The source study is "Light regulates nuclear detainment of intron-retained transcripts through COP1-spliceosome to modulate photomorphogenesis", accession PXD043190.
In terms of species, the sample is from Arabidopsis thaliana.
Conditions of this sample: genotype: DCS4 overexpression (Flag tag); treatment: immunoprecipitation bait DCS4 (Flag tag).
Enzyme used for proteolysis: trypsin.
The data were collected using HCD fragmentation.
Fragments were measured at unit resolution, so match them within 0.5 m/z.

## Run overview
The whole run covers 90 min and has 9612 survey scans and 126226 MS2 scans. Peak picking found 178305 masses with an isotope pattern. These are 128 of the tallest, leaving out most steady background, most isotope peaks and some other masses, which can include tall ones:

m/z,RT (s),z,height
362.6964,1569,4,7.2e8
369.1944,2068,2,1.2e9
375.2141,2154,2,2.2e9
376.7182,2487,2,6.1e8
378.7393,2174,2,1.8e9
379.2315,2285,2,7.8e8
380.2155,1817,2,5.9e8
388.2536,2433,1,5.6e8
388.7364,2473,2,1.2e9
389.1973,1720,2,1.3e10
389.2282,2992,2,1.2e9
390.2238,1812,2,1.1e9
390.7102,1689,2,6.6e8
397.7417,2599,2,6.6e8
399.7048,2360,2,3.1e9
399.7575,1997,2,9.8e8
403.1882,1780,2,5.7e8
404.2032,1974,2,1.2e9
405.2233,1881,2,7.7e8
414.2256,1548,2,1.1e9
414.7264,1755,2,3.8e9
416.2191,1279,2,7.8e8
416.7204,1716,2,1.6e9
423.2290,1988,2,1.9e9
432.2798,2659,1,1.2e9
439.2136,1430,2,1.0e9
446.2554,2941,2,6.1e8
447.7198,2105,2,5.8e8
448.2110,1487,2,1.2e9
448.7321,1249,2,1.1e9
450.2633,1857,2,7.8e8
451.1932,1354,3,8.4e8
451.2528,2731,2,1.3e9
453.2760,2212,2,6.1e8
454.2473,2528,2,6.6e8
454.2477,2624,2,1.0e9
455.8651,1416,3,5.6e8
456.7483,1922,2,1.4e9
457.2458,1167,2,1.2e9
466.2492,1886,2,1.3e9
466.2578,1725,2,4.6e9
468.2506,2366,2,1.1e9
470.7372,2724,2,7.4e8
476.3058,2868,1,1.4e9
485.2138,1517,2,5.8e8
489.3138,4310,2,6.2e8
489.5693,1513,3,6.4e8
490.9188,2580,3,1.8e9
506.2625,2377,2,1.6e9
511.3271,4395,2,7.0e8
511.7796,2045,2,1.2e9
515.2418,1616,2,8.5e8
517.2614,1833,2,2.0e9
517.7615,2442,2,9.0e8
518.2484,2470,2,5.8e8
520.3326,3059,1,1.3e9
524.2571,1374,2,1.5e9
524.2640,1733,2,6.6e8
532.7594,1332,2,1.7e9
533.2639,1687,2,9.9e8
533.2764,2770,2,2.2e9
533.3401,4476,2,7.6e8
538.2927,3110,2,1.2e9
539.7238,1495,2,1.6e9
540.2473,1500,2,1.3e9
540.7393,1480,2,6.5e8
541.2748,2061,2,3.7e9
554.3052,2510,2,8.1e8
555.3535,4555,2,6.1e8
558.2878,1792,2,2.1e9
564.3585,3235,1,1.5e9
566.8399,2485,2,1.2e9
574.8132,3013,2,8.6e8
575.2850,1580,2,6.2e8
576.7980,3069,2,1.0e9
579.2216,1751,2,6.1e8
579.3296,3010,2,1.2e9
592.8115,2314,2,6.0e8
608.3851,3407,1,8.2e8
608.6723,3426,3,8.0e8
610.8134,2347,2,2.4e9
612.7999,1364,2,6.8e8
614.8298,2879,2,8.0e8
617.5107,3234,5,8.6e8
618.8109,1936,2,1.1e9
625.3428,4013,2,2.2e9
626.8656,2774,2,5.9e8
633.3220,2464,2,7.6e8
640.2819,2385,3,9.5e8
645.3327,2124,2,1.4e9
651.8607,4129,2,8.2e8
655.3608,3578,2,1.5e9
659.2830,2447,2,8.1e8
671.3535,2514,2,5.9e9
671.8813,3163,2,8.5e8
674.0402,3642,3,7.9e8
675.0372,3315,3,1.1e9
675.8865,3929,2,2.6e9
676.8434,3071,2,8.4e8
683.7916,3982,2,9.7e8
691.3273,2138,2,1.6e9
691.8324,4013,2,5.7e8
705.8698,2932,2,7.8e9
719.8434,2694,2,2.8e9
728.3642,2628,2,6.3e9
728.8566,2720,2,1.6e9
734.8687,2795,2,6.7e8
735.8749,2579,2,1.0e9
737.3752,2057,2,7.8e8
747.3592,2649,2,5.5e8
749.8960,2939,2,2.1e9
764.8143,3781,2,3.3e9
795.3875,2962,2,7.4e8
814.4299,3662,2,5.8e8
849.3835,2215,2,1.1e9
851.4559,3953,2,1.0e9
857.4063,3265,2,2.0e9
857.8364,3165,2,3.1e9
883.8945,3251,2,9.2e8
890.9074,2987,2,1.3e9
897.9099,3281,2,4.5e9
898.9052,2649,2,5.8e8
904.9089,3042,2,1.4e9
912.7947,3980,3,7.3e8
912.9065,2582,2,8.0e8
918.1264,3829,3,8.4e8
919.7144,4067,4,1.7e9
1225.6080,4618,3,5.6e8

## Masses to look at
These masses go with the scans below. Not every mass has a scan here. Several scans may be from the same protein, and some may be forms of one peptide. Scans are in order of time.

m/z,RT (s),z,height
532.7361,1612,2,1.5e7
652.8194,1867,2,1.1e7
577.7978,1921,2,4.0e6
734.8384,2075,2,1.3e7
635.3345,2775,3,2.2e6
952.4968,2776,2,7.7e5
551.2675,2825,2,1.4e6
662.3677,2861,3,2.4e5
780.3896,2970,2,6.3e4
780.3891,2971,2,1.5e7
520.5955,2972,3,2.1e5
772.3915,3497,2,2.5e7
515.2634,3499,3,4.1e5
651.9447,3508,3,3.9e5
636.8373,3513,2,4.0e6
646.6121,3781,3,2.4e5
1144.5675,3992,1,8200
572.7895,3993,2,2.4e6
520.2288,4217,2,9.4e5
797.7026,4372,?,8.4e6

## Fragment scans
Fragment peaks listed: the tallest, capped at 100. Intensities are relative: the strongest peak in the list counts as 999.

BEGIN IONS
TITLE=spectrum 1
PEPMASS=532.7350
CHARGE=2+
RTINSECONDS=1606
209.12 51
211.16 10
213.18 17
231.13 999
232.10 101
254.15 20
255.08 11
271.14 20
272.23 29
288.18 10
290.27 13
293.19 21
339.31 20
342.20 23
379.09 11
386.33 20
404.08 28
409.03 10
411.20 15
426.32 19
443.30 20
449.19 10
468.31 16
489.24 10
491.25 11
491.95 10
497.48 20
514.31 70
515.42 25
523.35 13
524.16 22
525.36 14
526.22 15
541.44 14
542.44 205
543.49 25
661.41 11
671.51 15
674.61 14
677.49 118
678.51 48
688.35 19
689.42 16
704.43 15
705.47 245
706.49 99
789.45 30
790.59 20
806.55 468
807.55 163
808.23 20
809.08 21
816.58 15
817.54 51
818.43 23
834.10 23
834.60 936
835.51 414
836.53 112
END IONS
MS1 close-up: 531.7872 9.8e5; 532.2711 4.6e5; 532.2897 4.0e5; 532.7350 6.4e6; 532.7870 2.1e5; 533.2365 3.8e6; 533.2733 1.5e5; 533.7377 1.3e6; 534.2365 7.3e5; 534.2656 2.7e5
Proposed peptide: NRDGVYEPD
Confidence: high
Alternatives: n/a
Protein: Chlorophyll a-b binding protein, chloroplastic (AN1_LOCUS1714, A0A654EA44)
Fragment matches:
231.13  y2
834.60  b7
835.51  b7 M+1
705.47  b6
542.44  b5
677.49  a6
706.49  b6 M+1
514.31  a5
817.54  b7-17
543.49  b5 M+1
342.20  y3-18
818.43  b7-17 M+1
254.15  b2-17

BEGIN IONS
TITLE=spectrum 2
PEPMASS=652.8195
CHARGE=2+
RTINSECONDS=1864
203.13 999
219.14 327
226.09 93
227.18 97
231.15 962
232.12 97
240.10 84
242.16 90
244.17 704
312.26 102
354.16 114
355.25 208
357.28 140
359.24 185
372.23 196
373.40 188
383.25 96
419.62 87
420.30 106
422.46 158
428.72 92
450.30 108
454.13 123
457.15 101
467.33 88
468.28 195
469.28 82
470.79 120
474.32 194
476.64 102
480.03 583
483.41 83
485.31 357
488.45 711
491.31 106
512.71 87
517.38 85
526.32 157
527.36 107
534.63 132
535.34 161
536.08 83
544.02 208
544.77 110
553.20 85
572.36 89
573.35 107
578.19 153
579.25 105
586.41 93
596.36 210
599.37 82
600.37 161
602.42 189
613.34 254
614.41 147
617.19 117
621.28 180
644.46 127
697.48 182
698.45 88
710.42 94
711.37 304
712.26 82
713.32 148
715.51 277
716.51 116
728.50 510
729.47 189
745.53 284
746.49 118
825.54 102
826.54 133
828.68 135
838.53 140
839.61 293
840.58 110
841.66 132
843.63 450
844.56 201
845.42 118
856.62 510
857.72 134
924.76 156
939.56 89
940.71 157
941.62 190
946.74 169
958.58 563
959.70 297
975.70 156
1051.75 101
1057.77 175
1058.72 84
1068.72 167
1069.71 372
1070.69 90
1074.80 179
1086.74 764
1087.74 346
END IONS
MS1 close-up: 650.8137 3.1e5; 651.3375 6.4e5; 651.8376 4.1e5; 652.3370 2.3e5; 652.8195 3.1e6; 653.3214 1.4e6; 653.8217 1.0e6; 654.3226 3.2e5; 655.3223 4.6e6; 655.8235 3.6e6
Proposed peptide: TEQDKLQDQIS
Confidence: high
Alternatives: n/a
Protein: Magnesium-chelatase subunit ChlI-1, chloroplastic (CHLI1, P16127)
Fragment matches:
203.13  a2
231.15  b2
1086.74  b9
480.03  b8(2+)
958.58  b8
843.63  b7
1087.74  b9 M+1
219.14  y2
959.70  b8 M+1
715.51  b6
844.56  b7 M+1
474.32  b4
602.42  b5
359.24  b3
697.48  b6-18
1074.80  y9
946.74  y8
826.54  b7-17
716.51  b6 M+1
825.54  b7-18

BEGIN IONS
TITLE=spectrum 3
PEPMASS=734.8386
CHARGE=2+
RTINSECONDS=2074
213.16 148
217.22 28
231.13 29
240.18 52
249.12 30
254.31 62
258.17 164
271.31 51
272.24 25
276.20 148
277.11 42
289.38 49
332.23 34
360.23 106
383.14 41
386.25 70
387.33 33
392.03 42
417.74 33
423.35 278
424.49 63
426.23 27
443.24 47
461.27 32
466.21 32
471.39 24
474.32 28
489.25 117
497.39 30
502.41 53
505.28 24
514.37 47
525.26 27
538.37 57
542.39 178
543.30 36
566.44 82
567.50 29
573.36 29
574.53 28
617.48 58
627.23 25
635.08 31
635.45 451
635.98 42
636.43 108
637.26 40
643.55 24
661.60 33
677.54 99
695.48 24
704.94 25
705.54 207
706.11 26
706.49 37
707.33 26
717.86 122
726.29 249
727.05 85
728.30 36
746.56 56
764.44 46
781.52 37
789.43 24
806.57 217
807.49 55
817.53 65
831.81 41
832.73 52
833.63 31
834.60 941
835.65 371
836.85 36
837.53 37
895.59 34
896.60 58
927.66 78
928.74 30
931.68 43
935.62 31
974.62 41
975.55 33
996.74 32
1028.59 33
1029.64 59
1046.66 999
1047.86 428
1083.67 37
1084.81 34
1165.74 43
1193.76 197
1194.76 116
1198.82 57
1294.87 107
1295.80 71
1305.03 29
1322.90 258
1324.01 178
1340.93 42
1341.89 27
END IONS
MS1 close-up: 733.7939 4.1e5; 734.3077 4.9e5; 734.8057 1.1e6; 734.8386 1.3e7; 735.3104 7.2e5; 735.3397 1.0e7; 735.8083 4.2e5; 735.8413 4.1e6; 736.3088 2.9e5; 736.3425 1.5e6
Against scan 1, this peptide measures about 404.21 Da heavier. Recurring here: scan 1's b5, b6 and b7. Moved by the same mass: that scan's y2 to 635.45 (y5 here).
Proposed peptide: NRDGVYEPDFEK
Confidence: high
Alternatives: n/a
Protein: Chlorophyll a-b binding protein, chloroplastic (AN1_LOCUS1714, A0A654EA44)
Fragment matches:
1046.66  b9
834.60  b7
635.45  y5
835.65  b7 M+1
423.35  y3
1322.90  b11
726.29  parent-18(2+)
806.57  a7
705.54  b6
1193.76  b10
1324.01  b11 M+1
542.39  b5
276.20  y2
1194.76  b10 M+1
677.54  a6
927.66  y7
386.25  b3
817.53  b7-17
424.49  y3 M+1
254.31  b2-17
1029.64  b9-17
617.48  y5-18
538.37  y4
1198.82  y10
746.56  y6-18
271.31  b2
443.24  b4
764.44  y6
931.68  b8
1083.67  y9
543.30  b5 M+1
1028.59  b9-18
928.74  y7 M+1
426.23  b4-17

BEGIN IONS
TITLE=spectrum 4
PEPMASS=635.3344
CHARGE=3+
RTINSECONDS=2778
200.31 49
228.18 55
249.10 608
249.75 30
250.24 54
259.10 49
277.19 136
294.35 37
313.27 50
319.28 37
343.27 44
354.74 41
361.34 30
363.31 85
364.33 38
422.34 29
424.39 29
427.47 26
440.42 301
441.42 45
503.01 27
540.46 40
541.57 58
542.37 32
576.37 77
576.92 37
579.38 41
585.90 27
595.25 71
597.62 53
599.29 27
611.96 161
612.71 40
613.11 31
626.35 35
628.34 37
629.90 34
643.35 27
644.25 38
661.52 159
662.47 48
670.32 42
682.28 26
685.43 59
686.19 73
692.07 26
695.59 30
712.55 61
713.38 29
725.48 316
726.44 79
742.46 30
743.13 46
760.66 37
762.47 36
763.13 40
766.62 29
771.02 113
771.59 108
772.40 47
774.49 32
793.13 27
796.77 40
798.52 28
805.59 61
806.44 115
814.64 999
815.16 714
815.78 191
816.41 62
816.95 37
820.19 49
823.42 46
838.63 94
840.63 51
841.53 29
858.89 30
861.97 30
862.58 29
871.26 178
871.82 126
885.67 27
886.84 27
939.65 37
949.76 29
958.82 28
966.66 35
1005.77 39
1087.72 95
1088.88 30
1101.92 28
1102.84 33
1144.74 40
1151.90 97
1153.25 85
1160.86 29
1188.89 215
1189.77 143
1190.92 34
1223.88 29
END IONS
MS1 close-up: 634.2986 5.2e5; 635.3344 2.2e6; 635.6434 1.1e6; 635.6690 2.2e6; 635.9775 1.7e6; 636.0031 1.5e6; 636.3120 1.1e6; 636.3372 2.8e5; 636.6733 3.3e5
Proposed peptide: YLSGNFAPIRDETPPVK
Confidence: high
Alternatives: n/a
Protein: Carotenoid 9,10(9',10')-cleavage dioxygenase 1 (CCD1, O65572)
Fragment matches:
814.64  y15(2+)
249.10  a2
725.48  a7
440.42  y4
871.26  y16(2+)
611.96  y11(2+)
277.19  b2
771.02  y14(2+)
1151.90  y10
541.57  y5
441.42  y4 M+1
343.27  y3

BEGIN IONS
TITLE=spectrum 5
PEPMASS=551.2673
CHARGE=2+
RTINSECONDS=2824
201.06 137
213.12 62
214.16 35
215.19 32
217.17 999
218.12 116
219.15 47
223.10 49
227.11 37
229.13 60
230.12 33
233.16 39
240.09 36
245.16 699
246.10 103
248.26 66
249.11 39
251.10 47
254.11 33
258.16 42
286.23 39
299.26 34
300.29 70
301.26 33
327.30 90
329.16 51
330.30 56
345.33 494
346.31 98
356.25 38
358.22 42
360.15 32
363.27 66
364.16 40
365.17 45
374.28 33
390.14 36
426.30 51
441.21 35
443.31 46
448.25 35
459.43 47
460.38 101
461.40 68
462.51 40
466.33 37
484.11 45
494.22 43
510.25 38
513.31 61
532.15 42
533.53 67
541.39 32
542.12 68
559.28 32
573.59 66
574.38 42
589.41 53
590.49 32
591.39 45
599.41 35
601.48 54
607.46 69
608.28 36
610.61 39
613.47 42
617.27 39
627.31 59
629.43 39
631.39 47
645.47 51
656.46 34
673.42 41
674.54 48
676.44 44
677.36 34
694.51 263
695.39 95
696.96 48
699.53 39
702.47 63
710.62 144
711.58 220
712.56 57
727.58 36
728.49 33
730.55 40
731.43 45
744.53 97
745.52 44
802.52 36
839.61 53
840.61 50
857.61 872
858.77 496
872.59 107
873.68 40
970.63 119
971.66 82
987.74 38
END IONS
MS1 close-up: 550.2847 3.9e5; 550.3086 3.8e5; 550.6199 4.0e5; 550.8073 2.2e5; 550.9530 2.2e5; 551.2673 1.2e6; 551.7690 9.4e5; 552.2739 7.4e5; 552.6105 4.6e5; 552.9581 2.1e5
Proposed peptide: MIYSFDPTK
Confidence: high
Alternatives: n/a
Protein: Carotenoid 9,10(9',10')-cleavage dioxygenase 1 (CCD1, O65572)
Fragment matches:
217.17  a2
857.61  y7
245.16  b2
858.77  y7 M+1
345.33  y3
694.51  y6
970.63  y8
460.38  y4
695.39  y6 M+1
327.30  y3-18
971.66  y8 M+1
607.46  y5
248.26  y2
589.41  y5-18
443.31  y4-17
676.44  y6-18
608.28  y5 M+1

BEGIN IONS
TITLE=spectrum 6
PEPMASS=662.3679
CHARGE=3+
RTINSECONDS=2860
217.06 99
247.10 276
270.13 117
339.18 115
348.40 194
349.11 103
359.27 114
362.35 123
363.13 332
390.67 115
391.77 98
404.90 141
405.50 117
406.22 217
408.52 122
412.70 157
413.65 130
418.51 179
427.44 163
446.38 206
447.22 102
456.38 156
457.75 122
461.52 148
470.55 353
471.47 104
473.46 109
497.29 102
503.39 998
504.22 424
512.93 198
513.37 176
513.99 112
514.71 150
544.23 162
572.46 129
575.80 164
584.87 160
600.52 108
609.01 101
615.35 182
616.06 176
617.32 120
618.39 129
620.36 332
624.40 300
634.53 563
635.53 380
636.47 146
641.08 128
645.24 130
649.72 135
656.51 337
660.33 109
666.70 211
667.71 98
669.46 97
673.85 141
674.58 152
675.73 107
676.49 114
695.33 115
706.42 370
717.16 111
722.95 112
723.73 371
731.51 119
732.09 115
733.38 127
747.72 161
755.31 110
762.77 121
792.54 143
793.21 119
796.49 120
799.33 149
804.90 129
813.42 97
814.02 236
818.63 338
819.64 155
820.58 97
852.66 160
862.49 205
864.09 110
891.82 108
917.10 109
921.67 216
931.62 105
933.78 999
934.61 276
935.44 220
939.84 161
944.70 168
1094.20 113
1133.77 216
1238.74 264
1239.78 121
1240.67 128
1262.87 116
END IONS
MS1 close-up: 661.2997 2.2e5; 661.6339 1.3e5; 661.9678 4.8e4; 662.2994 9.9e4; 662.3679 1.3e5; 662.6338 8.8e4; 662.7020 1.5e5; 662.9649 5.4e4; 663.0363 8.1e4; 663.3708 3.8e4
Proposed peptide: LRKDPLESIDSGVLVSEK
Confidence: high
Alternatives: n/a
Protein: Magnesium-chelatase subunit ChlI-1, chloroplastic (CHLI1, P16127)
Fragment matches:
933.78  y9
723.73  b6
470.55  b8(2+)
818.63  y8
363.13  y3
934.61  y9 M+1
1133.77  y11
921.67  b8-18
513.37  b4
852.66  b7
819.64  y8 M+1
674.58  y6
762.77  b14(2+)
731.51  y7
1262.87  y12

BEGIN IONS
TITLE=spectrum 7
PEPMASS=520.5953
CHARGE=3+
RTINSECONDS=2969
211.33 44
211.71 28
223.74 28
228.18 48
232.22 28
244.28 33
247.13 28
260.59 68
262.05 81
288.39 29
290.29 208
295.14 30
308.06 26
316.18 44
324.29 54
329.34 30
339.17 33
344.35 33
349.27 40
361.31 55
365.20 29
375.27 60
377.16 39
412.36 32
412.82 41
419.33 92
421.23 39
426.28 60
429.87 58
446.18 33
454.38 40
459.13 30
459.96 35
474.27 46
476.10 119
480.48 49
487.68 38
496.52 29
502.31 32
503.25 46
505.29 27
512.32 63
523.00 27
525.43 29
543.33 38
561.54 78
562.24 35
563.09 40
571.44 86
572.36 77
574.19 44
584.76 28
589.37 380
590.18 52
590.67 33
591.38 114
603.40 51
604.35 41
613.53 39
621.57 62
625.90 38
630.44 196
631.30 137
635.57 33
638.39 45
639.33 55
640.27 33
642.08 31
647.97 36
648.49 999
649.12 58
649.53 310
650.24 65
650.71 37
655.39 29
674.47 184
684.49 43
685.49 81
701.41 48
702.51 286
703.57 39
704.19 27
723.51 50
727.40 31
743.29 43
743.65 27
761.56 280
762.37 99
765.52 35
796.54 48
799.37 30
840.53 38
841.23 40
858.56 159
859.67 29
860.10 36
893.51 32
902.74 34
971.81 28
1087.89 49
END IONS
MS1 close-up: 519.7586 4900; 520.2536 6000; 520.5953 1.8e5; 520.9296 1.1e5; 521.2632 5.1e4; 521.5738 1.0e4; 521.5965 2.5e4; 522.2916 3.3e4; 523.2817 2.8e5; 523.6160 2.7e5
Proposed peptide: INM[+15.9949]VDLPLGATEDR
Confidence: high
Alternatives: n/a
Protein: Magnesium-chelatase subunit ChlI-1, chloroplastic (CHLI1, P16127) (or a close relative)
Fragment matches:
648.49  y6
589.37  b5
702.51  b6
761.56  y7
290.29  y2
630.44  y6-18
674.47  a6
858.56  y8
591.38  y5
762.37  y7 M+1
419.33  y3
571.44  b11(2+) or b5-18
685.49  b6-17
375.27  b3
429.87  y8(2+)
590.18  b5 M+1
228.18  b2
703.57  b6 M+1
502.31  y4-18
859.67  y8 M+1

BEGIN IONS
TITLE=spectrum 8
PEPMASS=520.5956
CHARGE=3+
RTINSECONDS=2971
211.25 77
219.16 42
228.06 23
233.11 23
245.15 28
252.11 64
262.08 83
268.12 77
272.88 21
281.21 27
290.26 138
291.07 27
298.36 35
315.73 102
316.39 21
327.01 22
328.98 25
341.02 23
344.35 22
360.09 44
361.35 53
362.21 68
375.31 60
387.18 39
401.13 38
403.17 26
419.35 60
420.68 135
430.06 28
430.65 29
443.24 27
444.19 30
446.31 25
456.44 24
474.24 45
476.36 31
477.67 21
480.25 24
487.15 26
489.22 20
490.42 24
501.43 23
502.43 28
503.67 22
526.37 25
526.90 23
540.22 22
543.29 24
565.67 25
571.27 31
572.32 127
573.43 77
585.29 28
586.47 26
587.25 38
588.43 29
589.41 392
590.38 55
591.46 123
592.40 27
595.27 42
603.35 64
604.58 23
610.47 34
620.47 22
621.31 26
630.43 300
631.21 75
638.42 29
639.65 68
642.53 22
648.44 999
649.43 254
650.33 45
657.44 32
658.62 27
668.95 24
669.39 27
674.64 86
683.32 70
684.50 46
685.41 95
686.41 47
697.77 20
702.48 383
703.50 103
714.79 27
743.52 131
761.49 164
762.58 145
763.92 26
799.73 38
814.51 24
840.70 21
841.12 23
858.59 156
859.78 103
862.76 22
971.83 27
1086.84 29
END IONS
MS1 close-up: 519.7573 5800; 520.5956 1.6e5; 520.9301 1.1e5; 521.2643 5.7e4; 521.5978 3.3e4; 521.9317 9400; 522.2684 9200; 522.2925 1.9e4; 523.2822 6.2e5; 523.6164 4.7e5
Same precursor as scan 7 and at about the same time. Shared peaks include that scan's b5, b6, y2, y3, y5, y6, y7 and y8.
Proposed peptide: INM[+15.9949]VDLPLGATEDR
Confidence: high
Alternatives: n/a
Protein: Magnesium-chelatase subunit ChlI-1, chloroplastic (CHLI1, P16127) (or a close relative)
Fragment matches:
648.44  y6
589.41  b5
702.48  b6
630.43  y6-18
649.43  y6 M+1
761.49  y7
858.59  y8
290.26  y2
743.52  y7-18
572.32  b5-17
591.46  y5
859.78  y8 M+1
703.50  b6 M+1
685.41  b6-17
211.25  b2-17
419.35  y3
375.31  b3
590.38  b5 M+1
686.41  b6-17 M+1
592.40  y5 M+1

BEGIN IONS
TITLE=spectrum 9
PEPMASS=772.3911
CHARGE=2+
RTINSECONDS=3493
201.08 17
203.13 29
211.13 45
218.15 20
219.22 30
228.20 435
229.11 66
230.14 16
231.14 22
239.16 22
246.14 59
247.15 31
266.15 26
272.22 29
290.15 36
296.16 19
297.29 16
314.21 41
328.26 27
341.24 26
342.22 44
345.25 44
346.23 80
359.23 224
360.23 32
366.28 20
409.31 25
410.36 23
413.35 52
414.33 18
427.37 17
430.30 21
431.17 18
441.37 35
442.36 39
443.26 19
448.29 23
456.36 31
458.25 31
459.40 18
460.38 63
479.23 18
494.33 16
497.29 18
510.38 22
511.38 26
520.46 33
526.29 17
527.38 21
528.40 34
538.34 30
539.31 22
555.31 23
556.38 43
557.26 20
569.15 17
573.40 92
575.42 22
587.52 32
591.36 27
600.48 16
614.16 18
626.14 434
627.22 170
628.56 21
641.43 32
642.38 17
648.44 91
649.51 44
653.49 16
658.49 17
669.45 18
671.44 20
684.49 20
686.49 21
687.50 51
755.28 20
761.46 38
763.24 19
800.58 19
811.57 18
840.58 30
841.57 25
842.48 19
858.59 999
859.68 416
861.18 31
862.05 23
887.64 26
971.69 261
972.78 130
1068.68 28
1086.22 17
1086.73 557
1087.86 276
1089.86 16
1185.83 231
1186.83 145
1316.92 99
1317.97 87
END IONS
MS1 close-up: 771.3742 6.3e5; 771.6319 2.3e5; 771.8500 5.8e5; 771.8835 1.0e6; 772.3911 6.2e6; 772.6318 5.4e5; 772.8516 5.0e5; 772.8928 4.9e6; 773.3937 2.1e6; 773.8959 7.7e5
Relative to scan 7, this peptide measures about 16.00 Da lighter. The peaks in common include that scan's b2, y2, y5, y6, y7 and y8. Shifted by that mass: that scan's b3 to 359.23, b5 to 573.40, b6 to 686.49.
Proposed peptide: INMVDLPLGATEDR
Confidence: high
Alternatives: n/a
Protein: Magnesium-chelatase subunit ChlI-1, chloroplastic (CHLI1, P16127) (or a close relative)
Fragment matches:
858.59  y8
1086.73  y10
228.20  b2
859.68  y8 M+1
1087.86  y10 M+1
971.69  y9
1185.83  y11
359.23  b3
1186.83  y11 M+1
972.78  y9 M+1
1316.92  y12
573.40  b5
648.44  y6
1317.97  y12 M+1
649.51  y6 M+1
342.22  b3-17
556.38  b5-17
761.46  y7
290.15  y2
441.37  b4-17
520.46  y4
360.23  b3 M+1
840.58  y8-18
272.22  y2-18
1068.68  y10-18
591.36  y5
341.24  b3-18
555.31  b5-18
686.49  b6
557.26  b5-17 M+1

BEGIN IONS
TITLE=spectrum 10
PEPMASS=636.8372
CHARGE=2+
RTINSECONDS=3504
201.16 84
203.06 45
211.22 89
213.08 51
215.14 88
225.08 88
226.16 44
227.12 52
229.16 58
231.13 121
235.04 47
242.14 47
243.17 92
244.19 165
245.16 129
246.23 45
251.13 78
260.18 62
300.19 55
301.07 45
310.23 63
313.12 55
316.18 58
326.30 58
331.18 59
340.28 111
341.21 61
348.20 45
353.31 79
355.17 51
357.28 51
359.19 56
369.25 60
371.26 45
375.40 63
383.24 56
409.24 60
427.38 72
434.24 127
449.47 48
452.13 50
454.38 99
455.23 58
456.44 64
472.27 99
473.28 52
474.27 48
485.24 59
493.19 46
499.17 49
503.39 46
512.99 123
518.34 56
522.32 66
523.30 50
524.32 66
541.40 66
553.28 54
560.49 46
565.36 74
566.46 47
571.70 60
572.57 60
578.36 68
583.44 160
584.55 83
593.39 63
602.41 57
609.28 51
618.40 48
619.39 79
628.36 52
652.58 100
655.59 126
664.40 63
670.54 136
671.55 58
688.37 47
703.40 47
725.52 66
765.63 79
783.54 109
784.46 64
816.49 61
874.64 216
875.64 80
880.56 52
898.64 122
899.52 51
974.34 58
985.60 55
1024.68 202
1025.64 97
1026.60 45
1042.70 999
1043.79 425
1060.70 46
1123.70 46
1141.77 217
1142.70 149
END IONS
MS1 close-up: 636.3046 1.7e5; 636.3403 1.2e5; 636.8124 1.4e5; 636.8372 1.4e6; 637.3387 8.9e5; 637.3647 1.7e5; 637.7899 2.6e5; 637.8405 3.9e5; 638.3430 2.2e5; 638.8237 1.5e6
Proposed peptide: KDPLESIDSGVL
Confidence: high
Alternatives: n/a
Protein: Magnesium-chelatase subunit ChlI-1, chloroplastic (CHLI1, P16127)
Fragment matches:
1042.70  b10
1043.79  b10 M+1
1141.77  b11
1024.68  b10-18
244.19  b2
583.44  b5
1142.70  b11 M+1
670.54  b6
898.64  b8
231.13  y2
783.54  b7
652.58  b6-18
454.38  b4
472.27  y5-18
584.55  b5 M+1
765.63  b7-18
565.36  b5-18
784.46  b7 M+1
375.40  y4
671.55  b6 M+1
985.60  b9
880.56  b8-18
357.28  y4-18
899.52  b8 M+1
1123.70  b11-18

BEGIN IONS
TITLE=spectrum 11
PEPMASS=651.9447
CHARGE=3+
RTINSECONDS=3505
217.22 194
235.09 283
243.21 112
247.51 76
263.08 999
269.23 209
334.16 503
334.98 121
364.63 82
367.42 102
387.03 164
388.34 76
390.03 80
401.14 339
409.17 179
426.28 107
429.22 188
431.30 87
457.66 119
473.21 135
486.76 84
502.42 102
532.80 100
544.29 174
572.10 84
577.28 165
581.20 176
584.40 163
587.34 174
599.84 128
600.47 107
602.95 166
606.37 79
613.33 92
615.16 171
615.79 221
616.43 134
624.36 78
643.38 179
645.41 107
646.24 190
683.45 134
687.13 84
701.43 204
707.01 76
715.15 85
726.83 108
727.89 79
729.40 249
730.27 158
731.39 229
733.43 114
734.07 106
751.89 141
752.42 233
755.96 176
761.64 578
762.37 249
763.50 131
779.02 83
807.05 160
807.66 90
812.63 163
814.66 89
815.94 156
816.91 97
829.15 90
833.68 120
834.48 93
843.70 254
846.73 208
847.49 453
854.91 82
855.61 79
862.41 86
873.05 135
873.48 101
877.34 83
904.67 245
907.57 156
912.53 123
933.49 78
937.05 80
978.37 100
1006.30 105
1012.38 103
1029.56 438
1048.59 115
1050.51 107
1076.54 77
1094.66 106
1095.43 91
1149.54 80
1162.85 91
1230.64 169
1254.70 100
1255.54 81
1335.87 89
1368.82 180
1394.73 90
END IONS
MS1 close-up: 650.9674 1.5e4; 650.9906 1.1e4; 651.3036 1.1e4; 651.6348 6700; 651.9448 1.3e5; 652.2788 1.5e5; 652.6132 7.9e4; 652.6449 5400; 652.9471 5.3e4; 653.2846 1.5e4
Proposed peptide: FDAVAGYHWFDGDGM[+15.9949]IH
Confidence: high
Alternatives: n/a
Protein: Carotenoid 9,10(9',10')-cleavage dioxygenase 1 (CCD1, O65572)
Fragment matches:
263.08  b2
761.64  y13(2+)
334.16  b3
1029.56  b9-18
235.09  a2
615.79  y10(2+)
269.23  y2
846.73  y15(2+)
1230.64  y10
907.57  y8
473.21  y4
645.41  y6
431.30  b8(2+)

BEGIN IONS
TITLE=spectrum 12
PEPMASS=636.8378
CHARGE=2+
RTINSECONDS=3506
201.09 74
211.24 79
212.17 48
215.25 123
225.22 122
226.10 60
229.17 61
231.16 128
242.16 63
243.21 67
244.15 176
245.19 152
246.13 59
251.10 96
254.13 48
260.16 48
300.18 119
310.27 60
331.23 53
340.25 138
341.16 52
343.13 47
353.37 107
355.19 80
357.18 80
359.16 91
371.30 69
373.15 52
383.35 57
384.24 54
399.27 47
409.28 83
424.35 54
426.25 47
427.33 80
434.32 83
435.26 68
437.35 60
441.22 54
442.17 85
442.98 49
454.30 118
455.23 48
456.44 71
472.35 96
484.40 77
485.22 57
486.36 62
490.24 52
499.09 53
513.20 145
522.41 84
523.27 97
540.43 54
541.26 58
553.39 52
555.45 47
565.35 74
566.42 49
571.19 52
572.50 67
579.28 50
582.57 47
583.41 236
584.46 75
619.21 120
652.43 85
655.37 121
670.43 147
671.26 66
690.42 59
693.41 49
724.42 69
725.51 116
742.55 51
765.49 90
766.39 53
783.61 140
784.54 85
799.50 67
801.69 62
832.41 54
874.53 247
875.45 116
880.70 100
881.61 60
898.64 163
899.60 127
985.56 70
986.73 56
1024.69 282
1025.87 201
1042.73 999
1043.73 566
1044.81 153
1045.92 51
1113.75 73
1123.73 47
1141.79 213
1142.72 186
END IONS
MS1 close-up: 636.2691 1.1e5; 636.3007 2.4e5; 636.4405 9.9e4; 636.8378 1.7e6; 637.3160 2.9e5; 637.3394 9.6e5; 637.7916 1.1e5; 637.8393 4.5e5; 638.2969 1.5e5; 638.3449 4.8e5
The same precursor as scan 10 and at about the same time. Recurring here: scan 10's b5, b6, b7, b8, b9, b10, b11 and y2.
Proposed peptide: KDPLESIDSGVL
Confidence: high
Alternatives: n/a
Protein: Magnesium-chelatase subunit ChlI-1, chloroplastic (CHLI1, P16127)
Fragment matches:
1042.73  b10
1043.73  b10 M+1
1024.69  b10-18
583.41  b5
1141.79  b11
1025.87  b10-18 M+1
1142.72  b11 M+1
244.15  b2
898.64  b8
670.43  b6
783.61  b7
231.16  y2
454.30  b4
472.35  y5-18
765.49  b7-18
652.43  b6-18
784.54  b7 M+1
584.46  b5 M+1
565.35  b5-18
985.56  b9
671.26  b6 M+1
437.35  b4-17
690.42  y7
986.73  b9 M+1
490.24  y5
455.23  b4 M+1
555.45  a5
1123.73  b11-18

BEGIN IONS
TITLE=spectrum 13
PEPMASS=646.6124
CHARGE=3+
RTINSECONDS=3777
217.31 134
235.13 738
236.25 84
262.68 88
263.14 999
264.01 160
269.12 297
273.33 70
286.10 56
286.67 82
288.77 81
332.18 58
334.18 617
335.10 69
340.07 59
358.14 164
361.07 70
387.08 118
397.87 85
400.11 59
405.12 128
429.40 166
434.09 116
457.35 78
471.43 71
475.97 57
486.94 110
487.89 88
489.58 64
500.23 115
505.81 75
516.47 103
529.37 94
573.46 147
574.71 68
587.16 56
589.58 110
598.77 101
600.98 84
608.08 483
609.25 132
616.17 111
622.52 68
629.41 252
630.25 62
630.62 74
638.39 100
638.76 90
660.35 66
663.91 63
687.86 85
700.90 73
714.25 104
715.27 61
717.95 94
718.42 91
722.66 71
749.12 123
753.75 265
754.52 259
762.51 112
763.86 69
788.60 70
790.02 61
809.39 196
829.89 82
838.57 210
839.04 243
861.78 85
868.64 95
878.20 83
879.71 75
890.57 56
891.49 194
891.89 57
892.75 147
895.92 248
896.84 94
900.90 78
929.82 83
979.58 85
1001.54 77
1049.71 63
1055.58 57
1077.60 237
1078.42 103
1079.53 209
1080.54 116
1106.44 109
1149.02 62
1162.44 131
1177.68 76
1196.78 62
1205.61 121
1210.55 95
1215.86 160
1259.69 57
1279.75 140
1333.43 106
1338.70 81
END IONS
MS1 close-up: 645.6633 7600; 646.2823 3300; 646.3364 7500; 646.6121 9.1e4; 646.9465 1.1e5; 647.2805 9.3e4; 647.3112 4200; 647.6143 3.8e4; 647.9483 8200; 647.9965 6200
Compared with scan 11, the neutral mass is about 16.00 Da lighter. The peaks in common include that scan's b2, b3 and y2. Moved by the same mass, divided by the ion's charge: that scan's y4 to 457.35, y6 to 629.41, y8 to 891.49, y10(2+) to 608.08, y13(2+) to 753.75.
Proposed peptide: FDAVAGYHWFDGDGMIH
Confidence: high
Alternatives: n/a
Protein: Carotenoid 9,10(9',10')-cleavage dioxygenase 1 (CCD1, O65572)
Fragment matches:
263.14  b2
235.13  a2
334.18  b3
608.08  y10(2+)
269.12  y2
753.75  y13(2+)
629.41  y6
895.92  y16(2+)
1077.60  y9
838.57  y15(2+)
891.49  y8
1078.42  y9 M+1
717.95  y12(2+)
286.67  y5(2+)
457.35  y4
630.25  y6 M+1
891.89  b16(2+)

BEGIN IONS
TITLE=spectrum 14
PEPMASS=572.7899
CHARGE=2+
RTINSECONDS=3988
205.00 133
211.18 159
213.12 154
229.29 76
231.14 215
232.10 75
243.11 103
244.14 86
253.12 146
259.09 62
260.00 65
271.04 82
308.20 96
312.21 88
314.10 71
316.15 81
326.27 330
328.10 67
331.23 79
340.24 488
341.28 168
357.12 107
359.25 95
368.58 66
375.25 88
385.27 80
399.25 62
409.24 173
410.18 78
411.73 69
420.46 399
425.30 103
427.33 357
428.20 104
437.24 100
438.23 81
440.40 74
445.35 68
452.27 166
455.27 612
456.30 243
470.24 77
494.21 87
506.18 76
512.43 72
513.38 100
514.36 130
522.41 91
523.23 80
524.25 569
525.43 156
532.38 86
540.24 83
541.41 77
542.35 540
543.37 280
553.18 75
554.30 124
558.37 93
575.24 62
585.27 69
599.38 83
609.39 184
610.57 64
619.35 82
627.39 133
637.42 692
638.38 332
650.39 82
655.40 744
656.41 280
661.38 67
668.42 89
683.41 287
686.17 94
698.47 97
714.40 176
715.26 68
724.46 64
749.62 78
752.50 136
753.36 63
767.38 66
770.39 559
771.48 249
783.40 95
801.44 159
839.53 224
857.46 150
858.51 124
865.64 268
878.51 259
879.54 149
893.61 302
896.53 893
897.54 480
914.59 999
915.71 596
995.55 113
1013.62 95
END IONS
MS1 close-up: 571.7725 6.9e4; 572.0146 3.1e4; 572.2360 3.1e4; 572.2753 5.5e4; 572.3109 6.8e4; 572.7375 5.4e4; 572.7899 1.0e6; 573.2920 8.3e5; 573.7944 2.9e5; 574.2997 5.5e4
Against scan 10, the neutral mass is about 128.09 Da lighter. Shared peaks include that scan's y2 and y4. Moved by the same mass: scan 10's b4 to 326.27 (b3 here), b5 to 455.27 (b4 here), b6 to 542.35 (b5 here), b7 to 655.40 (b6 here), b8 to 770.39 (b7 here).
Proposed peptide: DPLESIDSGVL
Confidence: high
Alternatives: n/a
Protein: Magnesium-chelatase subunit ChlI-1, chloroplastic (CHLI1, P16127)
Fragment matches:
655.40  b6
637.42  b6-18
455.27  b4
524.25  b5-18
770.39  b7
542.35  b5
427.33  a4
638.38  b6-18 M+1
326.27  b3
656.41  b6 M+1
771.48  b7 M+1
456.30  b4 M+1
839.53  b8-18
231.14  y2
801.44  y8-18
525.43  b5-18 M+1
213.12  b2
857.46  b8
752.50  b7-18
995.55  b10-18
437.24  b4-18
308.20  b3-18
1013.62  b10
375.25  y4
753.36  b7-18 M+1

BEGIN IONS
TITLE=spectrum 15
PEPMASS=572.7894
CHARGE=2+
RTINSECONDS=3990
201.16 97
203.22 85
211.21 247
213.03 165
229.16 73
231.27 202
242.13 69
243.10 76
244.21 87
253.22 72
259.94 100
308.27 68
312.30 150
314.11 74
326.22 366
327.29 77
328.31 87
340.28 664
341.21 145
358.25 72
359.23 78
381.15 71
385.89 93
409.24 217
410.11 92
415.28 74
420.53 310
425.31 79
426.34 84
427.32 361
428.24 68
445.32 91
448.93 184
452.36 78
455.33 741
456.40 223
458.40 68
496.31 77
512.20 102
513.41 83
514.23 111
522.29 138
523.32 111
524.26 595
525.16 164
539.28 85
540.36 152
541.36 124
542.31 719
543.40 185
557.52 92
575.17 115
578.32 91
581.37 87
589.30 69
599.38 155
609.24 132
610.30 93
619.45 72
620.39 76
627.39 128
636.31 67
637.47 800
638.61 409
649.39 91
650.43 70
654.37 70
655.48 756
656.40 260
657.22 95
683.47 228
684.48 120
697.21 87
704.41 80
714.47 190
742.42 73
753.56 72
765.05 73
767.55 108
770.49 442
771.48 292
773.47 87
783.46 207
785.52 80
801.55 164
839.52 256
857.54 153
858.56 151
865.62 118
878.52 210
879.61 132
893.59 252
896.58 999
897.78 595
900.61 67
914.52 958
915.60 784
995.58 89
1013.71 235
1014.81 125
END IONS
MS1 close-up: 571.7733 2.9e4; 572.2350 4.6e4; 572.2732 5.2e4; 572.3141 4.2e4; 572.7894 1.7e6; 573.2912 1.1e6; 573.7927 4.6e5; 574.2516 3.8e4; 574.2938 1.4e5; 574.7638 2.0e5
The same precursor as scan 14 and at about the same time. The peaks in common include scan 14's b3, b4, b5, b6, b7, b8 and y2.
Proposed peptide: DPLESIDSGVL
Confidence: high
Alternatives: n/a
Protein: Magnesium-chelatase subunit ChlI-1, chloroplastic (CHLI1, P16127)
Fragment matches:
914.52  b9
637.47  b6-18
655.48  b6
455.33  b4
542.31  b5
770.49  b7
638.61  b6-18 M+1
326.22  b3
427.32  a4
656.40  b6 M+1
839.52  b8-18
456.40  b4 M+1
231.27  y2
543.40  b5 M+1
857.54  b8
995.58  b10-18
742.42  a7
358.25  y4-17
308.27  b3-18

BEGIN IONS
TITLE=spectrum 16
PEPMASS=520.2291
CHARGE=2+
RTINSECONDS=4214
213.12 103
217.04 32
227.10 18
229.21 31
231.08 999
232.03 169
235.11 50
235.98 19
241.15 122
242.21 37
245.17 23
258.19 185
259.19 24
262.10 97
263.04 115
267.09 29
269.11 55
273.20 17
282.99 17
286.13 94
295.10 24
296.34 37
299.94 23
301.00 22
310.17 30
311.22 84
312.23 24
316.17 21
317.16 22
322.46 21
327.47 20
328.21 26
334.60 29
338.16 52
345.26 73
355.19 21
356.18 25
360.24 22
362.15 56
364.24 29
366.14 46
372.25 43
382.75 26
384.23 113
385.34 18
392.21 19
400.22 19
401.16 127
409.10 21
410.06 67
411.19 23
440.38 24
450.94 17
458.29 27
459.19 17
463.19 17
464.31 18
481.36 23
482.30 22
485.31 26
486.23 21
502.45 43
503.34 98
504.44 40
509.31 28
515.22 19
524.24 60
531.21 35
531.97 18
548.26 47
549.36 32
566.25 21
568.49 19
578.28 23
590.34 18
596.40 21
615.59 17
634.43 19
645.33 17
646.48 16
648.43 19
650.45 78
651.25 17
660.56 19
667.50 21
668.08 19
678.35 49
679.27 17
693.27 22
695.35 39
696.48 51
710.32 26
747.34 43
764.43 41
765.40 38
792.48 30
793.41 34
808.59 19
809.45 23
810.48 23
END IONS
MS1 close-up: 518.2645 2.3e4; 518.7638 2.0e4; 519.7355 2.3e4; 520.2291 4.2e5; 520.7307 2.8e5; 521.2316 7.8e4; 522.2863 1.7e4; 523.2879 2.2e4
Proposed peptide: WVDFFNPD
Confidence: fairly high
Alternatives: n/a
Protein: Chlorophyll a-b binding protein, chloroplastic (AN1_LOCUS1714, A0A654EA44)
Fragment matches:
231.08  y2
258.19  a2
401.16  b3
213.12  y2-18
286.13  b2
548.26  b4
695.35  b5

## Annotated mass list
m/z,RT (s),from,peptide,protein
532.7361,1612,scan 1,NRDGVYEPD,"Chlorophyll a-b binding protein, chloroplastic (A0A654EA44)"
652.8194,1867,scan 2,TEQDKLQDQIS,CHLI1
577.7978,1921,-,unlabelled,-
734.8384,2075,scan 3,NRDGVYEPDFEK,"Chlorophyll a-b binding protein, chloroplastic (A0A654EA44)"
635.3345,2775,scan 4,YLSGNFAPIRDETPPVK,CCD1
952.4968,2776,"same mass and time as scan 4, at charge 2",YLSGNFAPIRDETPPVK,CCD1
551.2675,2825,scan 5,MIYSFDPTK,CCD1
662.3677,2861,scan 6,LRKDPLESIDSGVLVSEK,CHLI1
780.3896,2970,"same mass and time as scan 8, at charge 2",INM[+15.9949]VDLPLGATEDR,CHLI1 (or a close relative)
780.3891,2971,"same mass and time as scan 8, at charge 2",INM[+15.9949]VDLPLGATEDR,CHLI1 (or a close relative)
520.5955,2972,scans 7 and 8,INM[+15.9949]VDLPLGATEDR,CHLI1 (or a close relative)
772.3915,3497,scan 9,INMVDLPLGATEDR,CHLI1 (or a close relative)
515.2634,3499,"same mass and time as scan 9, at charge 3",INMVDLPLGATEDR,CHLI1 (or a close relative)
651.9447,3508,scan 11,FDAVAGYHWFDGDGM[+15.9949]IH,CCD1
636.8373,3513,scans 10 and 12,KDPLESIDSGVL,CHLI1
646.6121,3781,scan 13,FDAVAGYHWFDGDGMIH,CCD1
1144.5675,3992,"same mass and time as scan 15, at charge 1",DPLESIDSGVL,CHLI1
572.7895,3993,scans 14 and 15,DPLESIDSGVL,CHLI1
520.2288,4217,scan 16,WVDFFNPD,"Chlorophyll a-b binding protein, chloroplastic (A0A654EA44)"
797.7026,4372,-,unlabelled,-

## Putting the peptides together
- Scans 1, 3 and 16: 3 peptides of Chlorophyll a-b binding protein, chloroplastic (AN1_LOCUS1714, A0A654EA44). These scans cover residues 161-168 and 209-220 of its 258 residues.
- Scans 2, 6, 7, 8, 9, 10, 12, 14 and 15: 5 peptides of Magnesium-chelatase subunit ChlI-1, chloroplastic (CHLI1, P16127). These scans cover residues 178-191, 321-331 and 401-418 of its 424 residues. 1 of the peptides could also come from a close relative.
- Scans 4, 5, 11 and 13: 3 peptides of Carotenoid 9,10(9',10')-cleavage dioxygenase 1 (CCD1, O65572). These scans cover residues 47-63, 88-104 and 299-307 of its 538 residues.